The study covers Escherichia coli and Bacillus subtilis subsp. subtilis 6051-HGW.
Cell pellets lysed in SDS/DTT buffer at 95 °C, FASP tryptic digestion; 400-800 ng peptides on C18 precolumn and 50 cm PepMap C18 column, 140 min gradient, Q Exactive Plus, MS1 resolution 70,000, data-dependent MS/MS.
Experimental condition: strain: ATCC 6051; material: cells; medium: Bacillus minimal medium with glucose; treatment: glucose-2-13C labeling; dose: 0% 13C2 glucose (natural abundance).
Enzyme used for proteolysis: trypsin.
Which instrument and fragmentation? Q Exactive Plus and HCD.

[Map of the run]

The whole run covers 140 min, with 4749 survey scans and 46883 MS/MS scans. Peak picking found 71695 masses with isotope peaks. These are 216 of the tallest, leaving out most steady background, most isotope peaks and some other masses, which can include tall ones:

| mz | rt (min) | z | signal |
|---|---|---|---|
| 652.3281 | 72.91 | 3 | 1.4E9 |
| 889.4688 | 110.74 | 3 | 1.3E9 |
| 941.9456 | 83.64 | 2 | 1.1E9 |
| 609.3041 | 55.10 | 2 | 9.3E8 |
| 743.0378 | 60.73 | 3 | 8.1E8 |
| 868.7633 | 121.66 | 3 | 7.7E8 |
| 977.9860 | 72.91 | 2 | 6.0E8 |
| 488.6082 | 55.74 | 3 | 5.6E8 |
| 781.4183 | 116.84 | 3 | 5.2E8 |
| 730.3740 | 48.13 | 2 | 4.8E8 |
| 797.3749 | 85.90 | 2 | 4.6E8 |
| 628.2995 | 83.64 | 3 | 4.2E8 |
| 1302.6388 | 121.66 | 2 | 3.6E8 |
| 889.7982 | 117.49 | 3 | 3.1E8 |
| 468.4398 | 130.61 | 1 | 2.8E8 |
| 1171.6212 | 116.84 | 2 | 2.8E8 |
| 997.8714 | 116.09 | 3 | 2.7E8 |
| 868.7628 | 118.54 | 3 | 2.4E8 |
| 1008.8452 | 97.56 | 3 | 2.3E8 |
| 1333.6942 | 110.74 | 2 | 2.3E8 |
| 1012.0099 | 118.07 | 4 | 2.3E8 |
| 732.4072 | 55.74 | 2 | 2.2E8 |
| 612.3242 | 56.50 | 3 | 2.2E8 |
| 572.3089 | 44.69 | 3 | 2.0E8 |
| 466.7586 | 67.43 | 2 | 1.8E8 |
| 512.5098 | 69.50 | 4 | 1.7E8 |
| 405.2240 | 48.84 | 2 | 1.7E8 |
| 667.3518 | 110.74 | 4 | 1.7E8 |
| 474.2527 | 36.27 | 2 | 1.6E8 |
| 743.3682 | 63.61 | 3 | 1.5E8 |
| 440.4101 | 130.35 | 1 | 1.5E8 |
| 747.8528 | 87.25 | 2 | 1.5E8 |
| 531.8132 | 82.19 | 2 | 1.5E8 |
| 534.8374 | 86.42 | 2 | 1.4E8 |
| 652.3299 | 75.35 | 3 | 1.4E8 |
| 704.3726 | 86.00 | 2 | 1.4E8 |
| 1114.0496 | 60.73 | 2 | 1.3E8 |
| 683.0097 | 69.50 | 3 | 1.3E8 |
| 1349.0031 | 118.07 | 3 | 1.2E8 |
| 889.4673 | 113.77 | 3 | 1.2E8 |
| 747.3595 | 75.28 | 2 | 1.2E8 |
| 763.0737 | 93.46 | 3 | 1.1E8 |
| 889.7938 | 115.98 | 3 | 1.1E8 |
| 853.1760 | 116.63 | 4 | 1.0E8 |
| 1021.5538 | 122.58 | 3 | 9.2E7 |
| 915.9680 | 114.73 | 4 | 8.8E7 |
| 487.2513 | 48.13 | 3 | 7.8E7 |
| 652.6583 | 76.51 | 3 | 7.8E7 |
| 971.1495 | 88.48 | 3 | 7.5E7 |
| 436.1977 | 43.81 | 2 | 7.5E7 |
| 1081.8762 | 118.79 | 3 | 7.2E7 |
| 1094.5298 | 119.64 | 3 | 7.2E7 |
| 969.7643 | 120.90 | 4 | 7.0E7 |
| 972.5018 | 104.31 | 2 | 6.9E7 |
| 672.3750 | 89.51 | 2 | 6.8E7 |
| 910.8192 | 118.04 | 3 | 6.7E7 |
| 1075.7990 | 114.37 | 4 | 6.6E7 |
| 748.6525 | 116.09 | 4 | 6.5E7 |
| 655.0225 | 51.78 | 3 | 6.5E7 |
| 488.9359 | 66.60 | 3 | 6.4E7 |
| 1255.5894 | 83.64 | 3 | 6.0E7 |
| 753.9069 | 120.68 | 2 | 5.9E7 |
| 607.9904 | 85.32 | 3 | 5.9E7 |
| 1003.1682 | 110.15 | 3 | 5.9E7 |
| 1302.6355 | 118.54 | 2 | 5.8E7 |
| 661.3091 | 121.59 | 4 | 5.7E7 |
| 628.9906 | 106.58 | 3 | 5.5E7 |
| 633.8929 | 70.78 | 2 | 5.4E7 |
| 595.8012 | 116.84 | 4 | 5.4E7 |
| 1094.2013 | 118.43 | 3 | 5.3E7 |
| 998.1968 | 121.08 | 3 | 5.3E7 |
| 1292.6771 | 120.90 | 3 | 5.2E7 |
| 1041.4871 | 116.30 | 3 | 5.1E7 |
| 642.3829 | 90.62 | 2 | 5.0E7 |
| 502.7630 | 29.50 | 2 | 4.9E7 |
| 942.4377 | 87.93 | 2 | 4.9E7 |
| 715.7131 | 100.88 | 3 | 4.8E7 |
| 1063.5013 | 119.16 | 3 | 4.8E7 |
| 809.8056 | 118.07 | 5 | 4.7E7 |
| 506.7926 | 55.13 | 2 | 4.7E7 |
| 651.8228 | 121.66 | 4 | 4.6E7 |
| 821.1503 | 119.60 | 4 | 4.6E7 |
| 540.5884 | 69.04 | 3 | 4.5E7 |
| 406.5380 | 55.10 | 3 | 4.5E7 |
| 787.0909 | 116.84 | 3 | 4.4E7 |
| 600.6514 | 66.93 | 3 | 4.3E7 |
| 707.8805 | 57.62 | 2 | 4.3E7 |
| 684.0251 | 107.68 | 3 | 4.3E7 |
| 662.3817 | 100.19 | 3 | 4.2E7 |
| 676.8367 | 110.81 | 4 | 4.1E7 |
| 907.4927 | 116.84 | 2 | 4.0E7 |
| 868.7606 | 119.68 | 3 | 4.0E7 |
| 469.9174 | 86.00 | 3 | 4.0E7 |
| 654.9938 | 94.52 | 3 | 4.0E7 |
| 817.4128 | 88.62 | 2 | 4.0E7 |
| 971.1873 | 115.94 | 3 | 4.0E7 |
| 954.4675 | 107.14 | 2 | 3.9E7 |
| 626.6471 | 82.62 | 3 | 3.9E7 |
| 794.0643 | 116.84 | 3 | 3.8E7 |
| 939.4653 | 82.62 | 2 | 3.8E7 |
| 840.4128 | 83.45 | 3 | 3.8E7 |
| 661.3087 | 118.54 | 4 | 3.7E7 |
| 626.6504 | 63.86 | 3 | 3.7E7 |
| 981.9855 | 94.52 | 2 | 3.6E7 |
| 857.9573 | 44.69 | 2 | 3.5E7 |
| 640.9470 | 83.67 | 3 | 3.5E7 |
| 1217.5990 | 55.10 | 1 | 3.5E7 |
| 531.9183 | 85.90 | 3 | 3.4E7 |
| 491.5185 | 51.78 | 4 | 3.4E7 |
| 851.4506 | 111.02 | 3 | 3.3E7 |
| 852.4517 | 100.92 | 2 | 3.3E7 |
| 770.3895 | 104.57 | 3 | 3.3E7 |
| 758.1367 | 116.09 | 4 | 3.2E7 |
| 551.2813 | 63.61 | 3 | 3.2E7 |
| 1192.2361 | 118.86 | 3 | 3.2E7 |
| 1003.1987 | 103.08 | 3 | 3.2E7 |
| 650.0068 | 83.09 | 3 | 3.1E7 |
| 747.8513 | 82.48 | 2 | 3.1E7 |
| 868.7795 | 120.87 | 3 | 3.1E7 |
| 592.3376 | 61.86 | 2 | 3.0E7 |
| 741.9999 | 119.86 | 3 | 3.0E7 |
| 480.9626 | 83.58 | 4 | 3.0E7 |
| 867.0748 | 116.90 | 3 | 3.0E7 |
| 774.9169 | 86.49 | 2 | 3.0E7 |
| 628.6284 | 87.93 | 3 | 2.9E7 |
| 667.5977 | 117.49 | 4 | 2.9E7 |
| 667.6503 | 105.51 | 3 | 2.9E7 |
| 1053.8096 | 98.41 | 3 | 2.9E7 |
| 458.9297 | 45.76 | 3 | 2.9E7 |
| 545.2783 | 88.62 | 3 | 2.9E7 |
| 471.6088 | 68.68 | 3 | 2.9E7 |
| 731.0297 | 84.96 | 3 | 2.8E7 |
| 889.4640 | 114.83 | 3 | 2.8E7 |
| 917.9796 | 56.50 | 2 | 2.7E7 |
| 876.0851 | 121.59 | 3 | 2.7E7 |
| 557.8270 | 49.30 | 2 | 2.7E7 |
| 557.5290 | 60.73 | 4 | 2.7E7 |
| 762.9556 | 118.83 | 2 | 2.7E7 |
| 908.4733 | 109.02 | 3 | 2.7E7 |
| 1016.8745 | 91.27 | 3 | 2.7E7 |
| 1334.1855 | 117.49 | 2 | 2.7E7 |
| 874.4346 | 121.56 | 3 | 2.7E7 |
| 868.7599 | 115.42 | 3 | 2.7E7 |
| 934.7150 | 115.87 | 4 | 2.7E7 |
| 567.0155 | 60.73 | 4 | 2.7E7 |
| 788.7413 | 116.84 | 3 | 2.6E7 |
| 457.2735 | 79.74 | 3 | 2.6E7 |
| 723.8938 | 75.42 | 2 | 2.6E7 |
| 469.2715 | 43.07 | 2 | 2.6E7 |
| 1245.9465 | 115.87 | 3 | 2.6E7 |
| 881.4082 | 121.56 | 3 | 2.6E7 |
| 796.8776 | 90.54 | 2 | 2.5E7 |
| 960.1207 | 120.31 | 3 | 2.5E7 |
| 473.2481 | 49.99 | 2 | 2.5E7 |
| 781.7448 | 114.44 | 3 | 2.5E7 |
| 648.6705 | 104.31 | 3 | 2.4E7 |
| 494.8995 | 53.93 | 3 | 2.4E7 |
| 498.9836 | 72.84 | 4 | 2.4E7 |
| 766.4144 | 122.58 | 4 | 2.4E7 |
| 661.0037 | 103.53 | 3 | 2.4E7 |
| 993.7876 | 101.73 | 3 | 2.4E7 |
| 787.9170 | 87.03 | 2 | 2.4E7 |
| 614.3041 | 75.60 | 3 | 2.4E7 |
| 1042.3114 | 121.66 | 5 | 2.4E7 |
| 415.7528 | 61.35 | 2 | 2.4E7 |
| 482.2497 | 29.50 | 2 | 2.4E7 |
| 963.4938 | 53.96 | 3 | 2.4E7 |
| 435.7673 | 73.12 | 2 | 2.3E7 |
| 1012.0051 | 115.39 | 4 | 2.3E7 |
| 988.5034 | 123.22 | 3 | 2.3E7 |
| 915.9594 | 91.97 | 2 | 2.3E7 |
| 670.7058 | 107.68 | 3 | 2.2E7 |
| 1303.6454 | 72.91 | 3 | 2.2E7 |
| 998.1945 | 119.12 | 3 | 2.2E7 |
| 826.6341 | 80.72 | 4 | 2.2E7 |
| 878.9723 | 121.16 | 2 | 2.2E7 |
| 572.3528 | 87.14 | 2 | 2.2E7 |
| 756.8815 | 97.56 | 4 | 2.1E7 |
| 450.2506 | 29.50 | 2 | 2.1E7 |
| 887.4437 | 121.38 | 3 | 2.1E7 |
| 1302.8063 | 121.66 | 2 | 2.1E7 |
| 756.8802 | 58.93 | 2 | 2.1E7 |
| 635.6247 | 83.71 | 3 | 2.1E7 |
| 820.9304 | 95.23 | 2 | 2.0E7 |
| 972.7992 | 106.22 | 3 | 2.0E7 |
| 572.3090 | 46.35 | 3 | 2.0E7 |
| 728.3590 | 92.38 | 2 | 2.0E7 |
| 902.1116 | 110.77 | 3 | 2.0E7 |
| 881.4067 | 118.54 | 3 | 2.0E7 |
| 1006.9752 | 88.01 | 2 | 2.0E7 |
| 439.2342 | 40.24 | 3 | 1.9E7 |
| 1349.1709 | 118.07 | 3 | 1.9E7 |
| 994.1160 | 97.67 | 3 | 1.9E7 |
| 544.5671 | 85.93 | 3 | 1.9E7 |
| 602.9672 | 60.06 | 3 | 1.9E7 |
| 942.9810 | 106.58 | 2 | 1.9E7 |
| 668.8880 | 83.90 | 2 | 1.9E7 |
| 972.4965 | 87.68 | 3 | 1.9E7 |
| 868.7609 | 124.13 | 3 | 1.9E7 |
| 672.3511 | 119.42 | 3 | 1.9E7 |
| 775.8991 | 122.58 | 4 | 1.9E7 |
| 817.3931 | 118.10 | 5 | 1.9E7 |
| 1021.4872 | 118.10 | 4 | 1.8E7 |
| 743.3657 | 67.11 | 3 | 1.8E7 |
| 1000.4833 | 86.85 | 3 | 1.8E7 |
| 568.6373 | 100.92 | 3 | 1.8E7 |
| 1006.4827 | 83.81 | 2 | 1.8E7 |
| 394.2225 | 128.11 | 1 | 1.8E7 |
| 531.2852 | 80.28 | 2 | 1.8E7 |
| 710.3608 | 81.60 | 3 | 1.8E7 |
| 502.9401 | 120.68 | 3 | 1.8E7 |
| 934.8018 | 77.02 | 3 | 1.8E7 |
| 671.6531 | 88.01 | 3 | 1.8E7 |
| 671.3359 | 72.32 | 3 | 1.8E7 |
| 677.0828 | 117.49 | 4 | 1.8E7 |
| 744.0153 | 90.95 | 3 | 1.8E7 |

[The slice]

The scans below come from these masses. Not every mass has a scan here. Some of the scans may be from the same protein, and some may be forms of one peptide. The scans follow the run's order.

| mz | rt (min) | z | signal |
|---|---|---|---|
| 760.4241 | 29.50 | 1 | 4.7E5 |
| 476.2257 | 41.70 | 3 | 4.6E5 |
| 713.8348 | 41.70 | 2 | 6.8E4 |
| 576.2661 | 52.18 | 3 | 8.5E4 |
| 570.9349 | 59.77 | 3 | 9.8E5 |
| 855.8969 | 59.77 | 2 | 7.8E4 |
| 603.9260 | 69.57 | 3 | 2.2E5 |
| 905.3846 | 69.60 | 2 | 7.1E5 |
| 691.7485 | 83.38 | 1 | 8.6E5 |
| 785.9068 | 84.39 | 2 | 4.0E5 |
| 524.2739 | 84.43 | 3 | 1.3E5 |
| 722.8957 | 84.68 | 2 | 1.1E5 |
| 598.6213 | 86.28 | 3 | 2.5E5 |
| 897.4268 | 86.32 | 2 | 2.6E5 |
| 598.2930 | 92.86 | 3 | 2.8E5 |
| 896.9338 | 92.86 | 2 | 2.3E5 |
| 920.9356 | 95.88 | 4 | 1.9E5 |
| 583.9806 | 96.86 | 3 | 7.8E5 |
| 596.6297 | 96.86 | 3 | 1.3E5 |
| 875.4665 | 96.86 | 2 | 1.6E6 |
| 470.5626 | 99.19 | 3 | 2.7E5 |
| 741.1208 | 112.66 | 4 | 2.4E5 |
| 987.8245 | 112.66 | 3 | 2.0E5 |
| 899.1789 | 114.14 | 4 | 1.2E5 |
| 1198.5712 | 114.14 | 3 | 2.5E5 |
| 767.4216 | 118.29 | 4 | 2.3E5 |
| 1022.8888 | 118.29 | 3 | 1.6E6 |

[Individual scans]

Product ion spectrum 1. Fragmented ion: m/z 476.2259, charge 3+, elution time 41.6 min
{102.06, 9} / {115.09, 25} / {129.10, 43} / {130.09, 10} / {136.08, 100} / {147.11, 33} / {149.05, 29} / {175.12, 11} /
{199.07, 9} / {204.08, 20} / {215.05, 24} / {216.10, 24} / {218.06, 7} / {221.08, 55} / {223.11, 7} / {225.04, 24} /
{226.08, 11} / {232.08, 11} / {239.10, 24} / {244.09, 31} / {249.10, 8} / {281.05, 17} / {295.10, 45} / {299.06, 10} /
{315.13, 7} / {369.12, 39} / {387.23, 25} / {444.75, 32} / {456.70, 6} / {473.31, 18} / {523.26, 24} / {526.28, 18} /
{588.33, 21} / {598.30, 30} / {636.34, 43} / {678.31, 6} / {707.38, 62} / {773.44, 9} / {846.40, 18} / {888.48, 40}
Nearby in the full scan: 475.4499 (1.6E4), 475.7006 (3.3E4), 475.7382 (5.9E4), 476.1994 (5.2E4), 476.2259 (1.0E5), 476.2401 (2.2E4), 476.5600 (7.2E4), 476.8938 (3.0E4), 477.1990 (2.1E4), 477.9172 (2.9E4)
Peptide: AC[Carbamidomethyl]GSYN[Deamidated]GKDINVK
Match confidence: 99%
Interpreted peaks: 136.08 [imm Y], 129.10 [y1-H2O], 888.48 [y8], 147.11 [y1], 444.75 [y8++], 598.30 [y11++], 387.23 [y7++], 588.33 [y5], 204.08 [a2], 473.31 [y4], 526.28 [y9++], 232.08 [b2], 130.09 [y1-NH3], 773.44 [y7], 678.31 [y12++]

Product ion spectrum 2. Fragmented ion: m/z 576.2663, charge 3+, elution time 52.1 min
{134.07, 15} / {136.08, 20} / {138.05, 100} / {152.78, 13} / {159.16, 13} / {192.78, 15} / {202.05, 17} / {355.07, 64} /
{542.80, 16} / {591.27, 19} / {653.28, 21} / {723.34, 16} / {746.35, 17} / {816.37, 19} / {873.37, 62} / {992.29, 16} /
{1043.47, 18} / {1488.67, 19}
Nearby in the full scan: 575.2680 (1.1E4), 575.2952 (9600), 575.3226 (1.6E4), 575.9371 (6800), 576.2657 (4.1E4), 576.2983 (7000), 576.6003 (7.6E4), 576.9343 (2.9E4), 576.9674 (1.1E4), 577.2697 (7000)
Peptide: AM[Oxidation]QLSHGIGYEEYGR
Match confidence: 90%
Interpreted peaks: 873.37 [y7], 653.28 [y5], 136.08 [imm Y], 1488.67 [b14-CH4SO], 816.37 [y6], 1043.47 [y9], 746.35 [y13-NH3++]

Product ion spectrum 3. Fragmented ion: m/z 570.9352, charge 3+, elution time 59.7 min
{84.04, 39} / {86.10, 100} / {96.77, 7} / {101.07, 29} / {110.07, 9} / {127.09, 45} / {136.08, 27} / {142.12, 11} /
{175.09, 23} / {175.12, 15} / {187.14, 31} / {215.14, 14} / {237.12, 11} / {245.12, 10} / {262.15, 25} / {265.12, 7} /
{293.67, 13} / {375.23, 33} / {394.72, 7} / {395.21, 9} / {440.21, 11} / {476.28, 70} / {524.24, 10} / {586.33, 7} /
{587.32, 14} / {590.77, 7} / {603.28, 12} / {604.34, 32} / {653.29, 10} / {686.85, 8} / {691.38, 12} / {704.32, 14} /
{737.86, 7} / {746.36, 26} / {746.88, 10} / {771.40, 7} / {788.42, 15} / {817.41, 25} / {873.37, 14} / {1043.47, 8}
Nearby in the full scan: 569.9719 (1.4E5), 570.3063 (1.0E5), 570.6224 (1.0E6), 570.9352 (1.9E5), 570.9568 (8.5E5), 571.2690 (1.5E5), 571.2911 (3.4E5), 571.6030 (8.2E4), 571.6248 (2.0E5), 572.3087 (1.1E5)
Compared with scan 2, this peptide measures about 15.99 Da lighter. Recurring here: that scan's y5, y7 and y9.
Peptide: AMQLSHGIGYEEYGR
Match confidence: 99%
Interpreted peaks: 86.10 [imm L/I], 84.04 [imm E-H2O], 101.07 [imm Q], 136.08 [imm Y], 175.09 [a2], 175.12 [y1], 873.37 [y7], 524.24 [y4], 653.29 [y5], 395.21 [y3], 110.07 [imm H], 1043.47 [y9], 590.77 [y10++]

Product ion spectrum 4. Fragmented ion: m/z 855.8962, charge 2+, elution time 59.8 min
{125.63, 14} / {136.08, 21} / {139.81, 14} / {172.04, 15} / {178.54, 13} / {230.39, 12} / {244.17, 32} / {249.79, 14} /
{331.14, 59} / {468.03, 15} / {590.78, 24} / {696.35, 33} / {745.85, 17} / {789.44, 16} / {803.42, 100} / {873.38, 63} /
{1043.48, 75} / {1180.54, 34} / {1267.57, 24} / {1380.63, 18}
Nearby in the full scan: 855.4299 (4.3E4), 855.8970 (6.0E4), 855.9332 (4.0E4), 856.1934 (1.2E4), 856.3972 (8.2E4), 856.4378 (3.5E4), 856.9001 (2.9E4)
The same neutral mass as scan 3, in a different charge state and at about the same time. Shared peaks include scan 3's y7, y9 and y10++.
Peptide: AMQLSHGIGYEEYGR
Match confidence: 90%
Interpreted peaks: 1043.48 [y9], 873.38 [y7], 331.14 [b3], 1180.54 [y10], 1267.57 [y11], 590.78 [y10++], 136.08 [imm Y], 745.85 [y13-H2O++]

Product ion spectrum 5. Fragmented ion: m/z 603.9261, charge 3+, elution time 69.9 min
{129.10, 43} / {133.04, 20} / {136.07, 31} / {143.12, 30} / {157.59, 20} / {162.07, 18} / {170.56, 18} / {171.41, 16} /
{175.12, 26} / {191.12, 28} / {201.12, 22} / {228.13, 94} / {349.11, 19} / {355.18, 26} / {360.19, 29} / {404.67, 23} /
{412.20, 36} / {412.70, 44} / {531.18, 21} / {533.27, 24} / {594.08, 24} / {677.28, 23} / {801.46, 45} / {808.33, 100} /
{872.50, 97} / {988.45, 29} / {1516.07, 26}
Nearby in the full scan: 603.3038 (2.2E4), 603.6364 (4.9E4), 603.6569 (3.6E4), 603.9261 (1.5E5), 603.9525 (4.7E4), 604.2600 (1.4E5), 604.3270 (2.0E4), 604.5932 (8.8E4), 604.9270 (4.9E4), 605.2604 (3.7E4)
Peptide: LNVPGMTEC[Carbamidomethyl]PSC[Carbamidomethyl]GEMK
Match confidence: 60%
Interpreted peaks: 808.33 [y7], 228.13 [b2], 129.10 [y1-H2O], 404.67 [y7++], 531.18 [internal PSC[Carbamidomethyl]GE], 133.04 [imm C(cam)]

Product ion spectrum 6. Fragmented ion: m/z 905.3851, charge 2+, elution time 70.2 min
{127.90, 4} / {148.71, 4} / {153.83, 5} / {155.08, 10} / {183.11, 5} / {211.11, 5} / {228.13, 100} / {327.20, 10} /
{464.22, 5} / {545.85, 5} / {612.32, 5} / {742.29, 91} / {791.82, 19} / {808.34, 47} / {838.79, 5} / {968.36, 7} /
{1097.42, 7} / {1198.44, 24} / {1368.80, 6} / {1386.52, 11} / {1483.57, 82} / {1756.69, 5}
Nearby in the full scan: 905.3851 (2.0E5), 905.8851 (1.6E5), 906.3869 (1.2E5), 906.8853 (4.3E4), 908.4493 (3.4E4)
Peptide: LNVPGMTEC[Carbamidomethyl]PSC[Carbamidomethyl]GEMK
Match confidence: 99%
Interpreted peaks: 228.13 [b2], 742.29 [y13++], 1483.57 [y13], 808.34 [y7], 1198.44 [y10], 791.82 [y14++], 1386.52 [y12], 155.08 [internal PG], 327.20 [b3], 968.36 [y8], 1097.42 [y9], 612.32 [b6], 464.22 [y4], 211.11 [b2-NH3]

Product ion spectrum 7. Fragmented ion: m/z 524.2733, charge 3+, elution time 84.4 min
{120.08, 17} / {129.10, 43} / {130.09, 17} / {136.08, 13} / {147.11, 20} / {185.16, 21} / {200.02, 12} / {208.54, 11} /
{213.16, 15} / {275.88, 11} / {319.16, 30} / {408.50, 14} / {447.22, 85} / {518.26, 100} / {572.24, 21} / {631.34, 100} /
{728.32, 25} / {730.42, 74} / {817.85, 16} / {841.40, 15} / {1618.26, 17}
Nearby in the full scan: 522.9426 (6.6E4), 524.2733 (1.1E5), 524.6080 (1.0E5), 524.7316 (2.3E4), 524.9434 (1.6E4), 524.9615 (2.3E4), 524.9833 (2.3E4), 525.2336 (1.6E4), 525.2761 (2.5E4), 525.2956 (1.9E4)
Peptide: DDQNVGVIVLAGAGDK
Match confidence: 99%
Interpreted peaks: 631.34 [y7], 518.26 [y6], 447.22 [y5], 730.42 [y8], 129.10 [y1-H2O], 319.16 [y3], 728.32 [b7], 572.24 [b5], 185.16 [internal VI-CO], 147.11 [y1], 130.09 [y1-NH3], 213.16 [internal VI], 841.40 [b8]

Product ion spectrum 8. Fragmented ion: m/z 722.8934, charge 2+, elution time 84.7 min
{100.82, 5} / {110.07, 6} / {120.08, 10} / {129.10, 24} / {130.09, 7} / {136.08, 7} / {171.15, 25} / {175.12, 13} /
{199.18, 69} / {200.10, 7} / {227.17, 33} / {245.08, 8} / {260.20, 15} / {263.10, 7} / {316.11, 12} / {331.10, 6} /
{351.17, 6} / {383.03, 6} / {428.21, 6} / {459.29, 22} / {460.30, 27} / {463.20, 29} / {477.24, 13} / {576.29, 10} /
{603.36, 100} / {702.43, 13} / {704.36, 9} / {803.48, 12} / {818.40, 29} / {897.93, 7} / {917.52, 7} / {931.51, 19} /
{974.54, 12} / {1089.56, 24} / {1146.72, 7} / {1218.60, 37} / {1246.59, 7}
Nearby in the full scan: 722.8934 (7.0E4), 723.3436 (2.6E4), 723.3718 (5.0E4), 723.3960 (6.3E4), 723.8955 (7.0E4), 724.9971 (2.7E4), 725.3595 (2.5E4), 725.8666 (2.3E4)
Peptide: LLEDGNTVPFIAR
Match confidence: 85%
Other contenders: LLDEGNTVPFIAR (prob. 15%)
The evidence is split between these peptides.
Interpreted peaks (top candidate): 603.36 [y5], 199.18 [a2], 1218.60 [y11], 227.17 [b2], 1089.56 [y10], 175.12 [y1], 702.43 [y6], 974.54 [y9], 803.48 [y7], 120.08 [imm F], 245.08 [internal ED], 917.52 [y8]

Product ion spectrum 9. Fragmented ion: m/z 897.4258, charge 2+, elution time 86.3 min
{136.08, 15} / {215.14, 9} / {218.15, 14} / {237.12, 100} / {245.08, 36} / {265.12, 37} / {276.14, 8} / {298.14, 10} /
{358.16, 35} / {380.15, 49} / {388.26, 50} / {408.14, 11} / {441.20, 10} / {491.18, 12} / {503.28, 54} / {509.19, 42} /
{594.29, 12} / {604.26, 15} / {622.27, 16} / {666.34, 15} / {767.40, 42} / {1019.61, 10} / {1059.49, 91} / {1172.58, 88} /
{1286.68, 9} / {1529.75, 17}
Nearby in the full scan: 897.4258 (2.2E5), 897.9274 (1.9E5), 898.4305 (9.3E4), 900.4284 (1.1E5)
Peptide: TYDEILYETYN[Deamidated]GIAK
Match confidence: 99%
Interpreted peaks: 237.12 [a2], 1059.49 [y9], 1172.58 [y10], 503.28 [y5], 388.26 [y4], 380.15 [b3], 509.19 [b4], 767.40 [y7], 265.12 [b2], 245.08 [internal DE], 358.16 [internal DEI], 1529.75 [y13], 622.27 [b5], 136.08 [imm Y], 604.26 [b5-H2O], 666.34 [y6], 218.15 [y2], 491.18 [b4-H2O], 408.14 [internal YDE]

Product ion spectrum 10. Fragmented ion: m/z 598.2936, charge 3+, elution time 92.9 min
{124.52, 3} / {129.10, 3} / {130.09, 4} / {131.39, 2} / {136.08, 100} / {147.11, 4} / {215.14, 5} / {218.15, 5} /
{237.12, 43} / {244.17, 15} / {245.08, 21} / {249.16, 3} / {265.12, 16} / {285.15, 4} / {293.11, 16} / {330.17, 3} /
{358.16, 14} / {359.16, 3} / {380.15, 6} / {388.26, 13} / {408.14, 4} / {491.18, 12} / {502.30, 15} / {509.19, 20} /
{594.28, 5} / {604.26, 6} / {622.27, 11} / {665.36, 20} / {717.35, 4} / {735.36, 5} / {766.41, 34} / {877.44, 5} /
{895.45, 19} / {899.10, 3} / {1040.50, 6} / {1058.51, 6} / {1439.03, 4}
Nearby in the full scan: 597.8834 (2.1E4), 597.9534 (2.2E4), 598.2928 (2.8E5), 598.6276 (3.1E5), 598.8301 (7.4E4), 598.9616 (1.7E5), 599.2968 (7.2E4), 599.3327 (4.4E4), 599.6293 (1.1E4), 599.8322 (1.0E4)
Compared with scan 9, this peptide measures about 0.98 Da lighter. Recurring here: that scan's b2, b3, b4, b5, y2 and y4. Moved by the same mass: scan 9's y5 to 502.30, y6 to 665.36, y7 to 766.41, y9 to 1058.51.
Peptide: TYDEILYETYNGIAK
Match confidence: 99%
Interpreted peaks: 136.08 [imm Y], 237.12 [a2], 766.41 [y7], 245.08 [internal DE], 509.19 [b4], 665.36 [y6], 895.45 [y8], 265.12 [b2], 293.11 [internal YE], 502.30 [y5], 358.16 [internal DEI], 388.26 [y4], 491.18 [b4-H2O], 622.27 [b5], 380.15 [b3], 1058.51 [y9], 1040.50 [y9-H2O], 604.26 [b5-H2O], 218.15 [y2], 594.28 [a5], 735.36 [b6], 877.44 [y8-H2O], 717.35 [b6-H2O], 130.09 [y1-NH3], 147.11 [y1], 408.14 [internal YDE], 285.15 [internal NGI], 129.10 [y1-H2O]

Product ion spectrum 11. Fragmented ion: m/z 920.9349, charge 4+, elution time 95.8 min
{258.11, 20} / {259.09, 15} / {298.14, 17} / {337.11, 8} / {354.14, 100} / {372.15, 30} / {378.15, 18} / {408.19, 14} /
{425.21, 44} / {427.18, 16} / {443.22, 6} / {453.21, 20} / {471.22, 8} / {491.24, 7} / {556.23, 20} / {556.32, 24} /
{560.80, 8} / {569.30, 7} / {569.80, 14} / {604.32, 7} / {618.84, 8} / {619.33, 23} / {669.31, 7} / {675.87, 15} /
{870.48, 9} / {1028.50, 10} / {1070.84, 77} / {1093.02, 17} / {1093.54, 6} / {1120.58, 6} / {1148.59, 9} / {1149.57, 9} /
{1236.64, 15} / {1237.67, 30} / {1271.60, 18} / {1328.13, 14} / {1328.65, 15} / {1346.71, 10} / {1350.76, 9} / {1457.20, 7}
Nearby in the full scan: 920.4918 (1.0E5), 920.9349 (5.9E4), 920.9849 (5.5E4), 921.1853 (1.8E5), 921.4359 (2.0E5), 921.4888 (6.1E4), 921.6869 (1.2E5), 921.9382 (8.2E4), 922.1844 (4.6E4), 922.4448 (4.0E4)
Peptide: EQNVPAEEEIDELENESEHIVVYDGEKPVGAGR
Match confidence: 90%
Interpreted peaks: 354.14 [b3-H2O], 1070.84 [y29+++], 372.15 [b3], 556.32 [y6], 453.21 [b4-H2O], 556.23 [internal PAEEE], 258.11 [b2], 1271.60 [y23++], 1093.02 [y20++], 298.14 [internal PAE], 427.18 [internal PAEE], 259.09 [internal EE], 1328.13 [y24++], 1346.71 [y13], 1028.50 [y19++], 1149.57 [y21++], 870.48 [y9], 1148.59 [y11], 471.22 [b4], 669.31 [internal PAEEEI], 1457.20 [y26++], 443.22 [a4]

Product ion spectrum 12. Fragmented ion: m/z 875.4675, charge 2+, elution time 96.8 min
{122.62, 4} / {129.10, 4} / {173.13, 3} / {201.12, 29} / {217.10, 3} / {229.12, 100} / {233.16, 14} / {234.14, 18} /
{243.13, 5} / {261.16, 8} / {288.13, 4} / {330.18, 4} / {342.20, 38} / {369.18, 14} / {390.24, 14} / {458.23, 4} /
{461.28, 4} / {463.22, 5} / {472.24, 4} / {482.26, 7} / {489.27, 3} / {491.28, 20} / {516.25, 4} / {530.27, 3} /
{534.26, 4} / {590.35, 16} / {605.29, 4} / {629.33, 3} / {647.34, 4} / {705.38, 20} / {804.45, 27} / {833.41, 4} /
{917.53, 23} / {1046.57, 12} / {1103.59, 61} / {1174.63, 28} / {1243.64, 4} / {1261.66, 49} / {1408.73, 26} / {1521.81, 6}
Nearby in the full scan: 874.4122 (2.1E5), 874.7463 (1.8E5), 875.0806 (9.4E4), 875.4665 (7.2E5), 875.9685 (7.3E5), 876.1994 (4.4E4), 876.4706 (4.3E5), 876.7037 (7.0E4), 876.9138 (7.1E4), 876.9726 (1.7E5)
Peptide: VEIFSAGEIVDVTGVSK
Match confidence: 99%
Interpreted peaks: 229.12 [b2], 1103.59 [y11], 1261.66 [y13], 342.20 [b3], 201.12 [a2], 1174.63 [y12], 804.45 [y8], 1408.73 [y14], 917.53 [y9], 491.28 [y5], 705.38 [y7], 234.14 [y2], 590.35 [y6], 390.24 [y4], 233.16 [internal IF-CO], 1046.57 [y10], 261.16 [internal IF], 1521.81 [y15], 243.13 [internal EI], 461.28 [a4], 833.41 [b8], 129.10 [y1-H2O], 1243.64 [y13-H2O], 647.34 [b6], 489.27 [b4], 629.33 [b6-H2O]

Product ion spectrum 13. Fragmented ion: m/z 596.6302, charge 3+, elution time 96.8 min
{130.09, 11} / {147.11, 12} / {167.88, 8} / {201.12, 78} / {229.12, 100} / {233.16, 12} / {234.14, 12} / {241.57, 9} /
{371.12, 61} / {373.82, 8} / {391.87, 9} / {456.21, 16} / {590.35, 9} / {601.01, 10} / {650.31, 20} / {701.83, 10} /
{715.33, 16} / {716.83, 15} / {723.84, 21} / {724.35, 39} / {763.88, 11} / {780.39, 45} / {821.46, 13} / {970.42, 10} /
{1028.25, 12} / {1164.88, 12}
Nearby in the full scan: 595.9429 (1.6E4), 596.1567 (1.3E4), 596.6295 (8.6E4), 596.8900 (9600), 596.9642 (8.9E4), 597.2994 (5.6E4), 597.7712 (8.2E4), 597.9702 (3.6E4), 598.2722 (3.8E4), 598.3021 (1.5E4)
Peptide: VEIFSAGEIVDVTGVSK, carrying a calcium ion in place of two protons (+37.947 Da) at an undetermined site
Match confidence: 40%
Interpreted peaks: 229.12 [b2], 201.12 [a2], 780.39 [y15++], 723.84 [y14++], 650.31 [y13++], 715.33 [y14-NH3++], 147.11 [y1], 234.14 [y2], 130.09 [y1-NH3], 590.35 [y6]

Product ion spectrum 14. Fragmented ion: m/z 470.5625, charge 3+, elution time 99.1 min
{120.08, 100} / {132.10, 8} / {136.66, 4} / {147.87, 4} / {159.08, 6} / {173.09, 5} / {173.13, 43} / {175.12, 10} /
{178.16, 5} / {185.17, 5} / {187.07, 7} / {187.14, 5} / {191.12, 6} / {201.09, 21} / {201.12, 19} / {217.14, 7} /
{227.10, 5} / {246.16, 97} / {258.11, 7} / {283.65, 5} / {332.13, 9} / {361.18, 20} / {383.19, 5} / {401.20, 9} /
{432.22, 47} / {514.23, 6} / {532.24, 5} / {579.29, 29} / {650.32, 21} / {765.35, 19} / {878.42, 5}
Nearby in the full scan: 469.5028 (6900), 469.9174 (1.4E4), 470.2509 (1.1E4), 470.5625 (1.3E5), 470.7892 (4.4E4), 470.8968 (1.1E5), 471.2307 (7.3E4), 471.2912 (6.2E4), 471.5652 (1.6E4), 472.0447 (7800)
Peptide: TVAEMIDAFADAR
Match confidence: 99%
Interpreted peaks: 120.08 [imm F], 246.16 [y2], 432.22 [y4], 173.13 [a2], 579.29 [y5], 201.09 [internal AE], 650.32 [y6], 361.18 [y3], 765.35 [y7], 201.12 [b2], 175.12 [y1], 401.20 [b4], 332.13 [internal AEM], 258.11 [internal ADA], 187.07 [internal DA], 159.08 [internal DA-CO], 514.23 [b5-H2O], 173.09 [internal AE-CO], 878.42 [y8], 532.24 [b5], 383.19 [b4-H2O]

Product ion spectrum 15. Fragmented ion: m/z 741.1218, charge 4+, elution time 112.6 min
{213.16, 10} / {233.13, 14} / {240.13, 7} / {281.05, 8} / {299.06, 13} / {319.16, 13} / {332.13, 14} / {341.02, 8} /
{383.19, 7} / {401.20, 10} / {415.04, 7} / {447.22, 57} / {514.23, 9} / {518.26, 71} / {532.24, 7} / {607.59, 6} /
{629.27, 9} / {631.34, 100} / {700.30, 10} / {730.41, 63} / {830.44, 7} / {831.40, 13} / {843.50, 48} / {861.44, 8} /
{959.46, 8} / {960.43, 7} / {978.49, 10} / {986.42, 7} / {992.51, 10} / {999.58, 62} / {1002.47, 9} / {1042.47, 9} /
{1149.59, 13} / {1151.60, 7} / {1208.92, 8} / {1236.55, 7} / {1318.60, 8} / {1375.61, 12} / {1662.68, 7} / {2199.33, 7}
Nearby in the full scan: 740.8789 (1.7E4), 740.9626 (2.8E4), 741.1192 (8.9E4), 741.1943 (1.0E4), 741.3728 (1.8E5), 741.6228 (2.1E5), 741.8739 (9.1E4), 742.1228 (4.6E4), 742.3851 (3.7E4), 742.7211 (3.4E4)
Relative to scan 7, the neutral mass is about 1390.66 Da heavier. The peaks in common include scan 7's y3, y5, y6, y7 and y8.
Peptide: TVAEMIDAFADARDDQNVGVIVLAGAGDK
Match confidence: 90%
Interpreted peaks: 631.34 [y7], 518.26 [y6], 730.41 [y8], 999.58 [y11], 447.22 [y5], 843.50 [y9], 332.13 [internal AEM], 319.16 [y3], 831.40 [b8], 992.51 [y20++], 213.16 [internal VI], 401.20 [b4], 514.23 [b5-H2O], 383.19 [b4-H2O], 532.24 [b5]

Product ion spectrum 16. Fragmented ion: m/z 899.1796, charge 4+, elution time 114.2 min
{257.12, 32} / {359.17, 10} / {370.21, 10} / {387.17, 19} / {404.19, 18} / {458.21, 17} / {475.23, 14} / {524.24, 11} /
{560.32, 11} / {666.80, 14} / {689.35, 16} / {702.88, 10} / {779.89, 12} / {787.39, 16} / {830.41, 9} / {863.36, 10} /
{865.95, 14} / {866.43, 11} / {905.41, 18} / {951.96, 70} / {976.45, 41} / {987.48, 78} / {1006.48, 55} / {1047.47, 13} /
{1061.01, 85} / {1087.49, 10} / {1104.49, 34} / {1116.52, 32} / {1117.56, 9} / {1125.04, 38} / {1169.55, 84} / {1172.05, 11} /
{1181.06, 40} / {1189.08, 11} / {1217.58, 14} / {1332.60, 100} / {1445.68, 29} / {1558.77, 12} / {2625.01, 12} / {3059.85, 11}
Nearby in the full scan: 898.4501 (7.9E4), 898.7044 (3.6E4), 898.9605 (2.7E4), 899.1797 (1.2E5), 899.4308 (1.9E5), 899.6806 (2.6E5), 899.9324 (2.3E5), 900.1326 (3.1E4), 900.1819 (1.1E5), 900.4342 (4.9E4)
Peptide: AAFNADTDGLAGIQQFAGDATLLYYTTDEAKEGR
Match confidence: 99%
Interpreted peaks: 1332.60 [y11], 1061.01 [y19++], 1169.55 [y10], 987.48 [y18++], 951.96 [y17++], 1006.48 [y9], 976.45 [b10], 1125.04 [y20++], 1104.49 [b12], 257.12 [internal QQ], 1116.52 [y20-NH3++], 1445.68 [y12], 387.17 [b4-NH3], 404.19 [b4], 458.21 [b5-NH3], 689.35 [y6], 865.95 [y15++], 1217.58 [b13], 475.23 [b5], 666.80 [y11++], 1047.47 [b11], 1558.77 [y13], 779.89 [y13++], 1189.08 [y21++], 560.32 [y5], 370.21 [internal IQQ], 863.36 [b9], 1087.49 [b12-NH3], 830.41 [y14++]

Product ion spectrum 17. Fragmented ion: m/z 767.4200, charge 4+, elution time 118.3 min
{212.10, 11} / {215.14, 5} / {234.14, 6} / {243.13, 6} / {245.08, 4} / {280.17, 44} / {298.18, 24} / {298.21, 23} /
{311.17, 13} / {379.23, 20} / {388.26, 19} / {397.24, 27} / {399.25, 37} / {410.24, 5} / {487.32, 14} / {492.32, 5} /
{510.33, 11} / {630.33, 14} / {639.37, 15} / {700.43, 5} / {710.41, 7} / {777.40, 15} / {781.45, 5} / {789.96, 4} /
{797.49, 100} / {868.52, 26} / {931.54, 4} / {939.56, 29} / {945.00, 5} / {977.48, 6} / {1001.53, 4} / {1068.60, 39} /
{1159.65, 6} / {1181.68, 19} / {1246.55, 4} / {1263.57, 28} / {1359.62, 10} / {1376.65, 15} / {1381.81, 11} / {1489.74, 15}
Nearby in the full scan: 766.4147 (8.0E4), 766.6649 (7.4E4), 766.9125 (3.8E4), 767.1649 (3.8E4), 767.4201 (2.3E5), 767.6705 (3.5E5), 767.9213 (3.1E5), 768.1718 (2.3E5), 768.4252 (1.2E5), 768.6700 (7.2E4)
Peptide: IGMTQVFAENGDLIPVTVIEAAPNVVLQK
Match confidence: 99%
Interpreted peaks: 797.49 [y7], 280.17 [internal PVT-H2O], 1068.60 [y10], 399.25 [y7++], 939.56 [y9], 1263.57 [b12], 397.24 [internal PVTV], 868.52 [y8], 298.18 [internal PVT], 1181.68 [y11], 388.26 [y3], 1376.65 [b13], 777.40 [b7], 1489.74 [b14], 639.37 [internal PVTVIE], 487.32 [y4], 630.33 [b6], 311.17 [internal PNV], 212.10 [internal PN], 510.33 [internal PVTVI], 1381.81 [y13], 1359.62 [b13-NH3], 243.13 [internal IE], 977.48 [b9], 410.24 [internal PNVV], 700.43 [y6], 215.14 [internal IE-CO], 1246.55 [b12-NH3]

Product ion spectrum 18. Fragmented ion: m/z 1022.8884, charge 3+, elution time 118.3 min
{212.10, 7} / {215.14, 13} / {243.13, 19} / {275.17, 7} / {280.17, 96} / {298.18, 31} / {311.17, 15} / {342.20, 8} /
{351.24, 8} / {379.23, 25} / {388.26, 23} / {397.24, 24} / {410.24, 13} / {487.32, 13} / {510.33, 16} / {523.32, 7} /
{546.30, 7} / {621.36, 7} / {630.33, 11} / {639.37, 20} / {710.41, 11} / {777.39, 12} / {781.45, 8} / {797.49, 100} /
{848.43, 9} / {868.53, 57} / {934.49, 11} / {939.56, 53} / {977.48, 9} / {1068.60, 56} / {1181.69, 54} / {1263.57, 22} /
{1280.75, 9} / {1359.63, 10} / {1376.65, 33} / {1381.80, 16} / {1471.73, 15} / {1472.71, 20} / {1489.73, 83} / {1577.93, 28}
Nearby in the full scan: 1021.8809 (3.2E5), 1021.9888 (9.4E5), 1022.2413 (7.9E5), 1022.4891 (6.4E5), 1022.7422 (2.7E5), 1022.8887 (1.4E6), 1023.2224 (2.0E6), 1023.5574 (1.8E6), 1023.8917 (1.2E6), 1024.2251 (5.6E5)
Same neutral mass as scan 17, at another charge and at about the same time. Recurring here: that scan's y3, y4, y7, y8, y9, y10, y11 and y13.
Peptide: IGMTQVFAENGDLIPVTVIEAAPNVVLQK
Match confidence: 99%
Interpreted peaks: 797.49 [y7], 280.17 [internal PVT-H2O], 1489.73 [b14], 868.53 [y8], 1068.60 [y10], 1181.69 [y11], 939.56 [y9], 1376.65 [b13], 298.18 [internal PVT], 1577.93 [y15], 397.24 [internal PVTV], 388.26 [y3], 1263.57 [b12], 639.37 [internal PVTVIE], 1472.71 [b14-NH3], 243.13 [internal IE], 510.33 [internal PVTVI], 1381.80 [y13], 1471.73 [b14-H2O], 311.17 [internal PNV], 410.24 [internal PNVV], 215.14 [internal IE-CO], 487.32 [y4], 777.39 [b7], 630.33 [b6], 1359.63 [b13-NH3], 1280.75 [y12], 977.48 [b9], 848.43 [b8], 342.20 [internal DLI], 275.17 [y2], 523.32 [internal PNVVL], 212.10 [internal PN]

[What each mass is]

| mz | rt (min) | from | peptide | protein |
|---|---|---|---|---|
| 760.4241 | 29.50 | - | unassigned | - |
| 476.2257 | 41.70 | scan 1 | AC[Carbamidomethyl]GSYN[Deamidated]GKDINVK | rpmF |
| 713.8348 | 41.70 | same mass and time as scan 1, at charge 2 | AC[Carbamidomethyl]GSYN[Deamidated]GKDINVK | rpmF |
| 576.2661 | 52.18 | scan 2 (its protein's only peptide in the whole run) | AM[Oxidation]QLSHGIGYEEYGR | yuzK (rests on one peptide) |
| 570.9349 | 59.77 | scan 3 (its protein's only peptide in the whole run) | AMQLSHGIGYEEYGR | yuzK (rests on one peptide) |
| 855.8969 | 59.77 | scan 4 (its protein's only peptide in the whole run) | AMQLSHGIGYEEYGR | yuzK (rests on one peptide) |
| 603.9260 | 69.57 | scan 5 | LNVPGMTEC[Carbamidomethyl]PSC[Carbamidomethyl]GEMK (uncertain) | rpmF, if the peptide is right |
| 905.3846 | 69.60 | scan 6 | LNVPGMTEC[Carbamidomethyl]PSC[Carbamidomethyl]GEMK | rpmF |
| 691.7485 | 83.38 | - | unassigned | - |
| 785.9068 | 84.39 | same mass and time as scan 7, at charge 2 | DDQNVGVIVLAGAGDK | menB |
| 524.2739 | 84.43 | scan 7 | DDQNVGVIVLAGAGDK | menB |
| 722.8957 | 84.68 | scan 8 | LLEDGNTVPFIAR | ydcI |
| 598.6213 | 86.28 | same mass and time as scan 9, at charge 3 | TYDEILYETYN[Deamidated]GIAK | menB |
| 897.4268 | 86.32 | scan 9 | TYDEILYETYN[Deamidated]GIAK | menB |
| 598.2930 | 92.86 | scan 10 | TYDEILYETYNGIAK | menB |
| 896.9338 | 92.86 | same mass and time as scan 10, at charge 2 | TYDEILYETYNGIAK | menB |
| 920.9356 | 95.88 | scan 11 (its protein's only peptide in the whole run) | EQNVPAEEEIDELENESEHIVVYDGEKPVGAGR | yjcF (rests on one peptide) |
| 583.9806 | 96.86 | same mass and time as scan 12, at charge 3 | VEIFSAGEIVDVTGVSK | rplC |
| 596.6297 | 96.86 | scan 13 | VEIFSAGEIVDVTGVSK and a calcium ion in place of two protons (+37.947 Da), position not fixed by the fragments (only a guess) | rplC, if the peptide is right |
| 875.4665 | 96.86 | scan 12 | VEIFSAGEIVDVTGVSK | rplC |
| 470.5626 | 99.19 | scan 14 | TVAEMIDAFADAR | menB |
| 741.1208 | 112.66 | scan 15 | TVAEMIDAFADARDDQNVGVIVLAGAGDK | menB |
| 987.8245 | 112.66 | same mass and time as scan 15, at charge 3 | TVAEMIDAFADARDDQNVGVIVLAGAGDK | menB |
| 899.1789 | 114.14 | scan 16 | AAFNADTDGLAGIQQFAGDATLLYYTTDEAKEGR | menB |
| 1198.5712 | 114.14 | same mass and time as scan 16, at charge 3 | AAFNADTDGLAGIQQFAGDATLLYYTTDEAKEGR | menB |
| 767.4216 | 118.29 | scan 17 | IGMTQVFAENGDLIPVTVIEAAPNVVLQK | rplC |
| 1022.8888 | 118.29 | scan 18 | IGMTQVFAENGDLIPVTVIEAAPNVVLQK | rplC |

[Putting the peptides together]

- Scans 1 and 6: 2 peptides of Large ribosomal subunit protein bL32 (rpmF, O34687). These scans cover residues 22-37 and 45-57 of its 59 residues. Scan 5 may belong here too.
- Scans 7, 9, 10, 14, 15 and 16: 5 peptides of 1,4-dihydroxy-2-naphthoyl-CoA synthase (menB, P23966). These scans cover residues 9-23, 39-67 and 220-253 of its 271 residues.
- Scans 12, 17 and 18: 2 peptides of Large ribosomal subunit protein uL3 (rplC, P42920). These scans cover residues 10-38 and 99-115 of its 209 residues. Scan 13 may belong here too.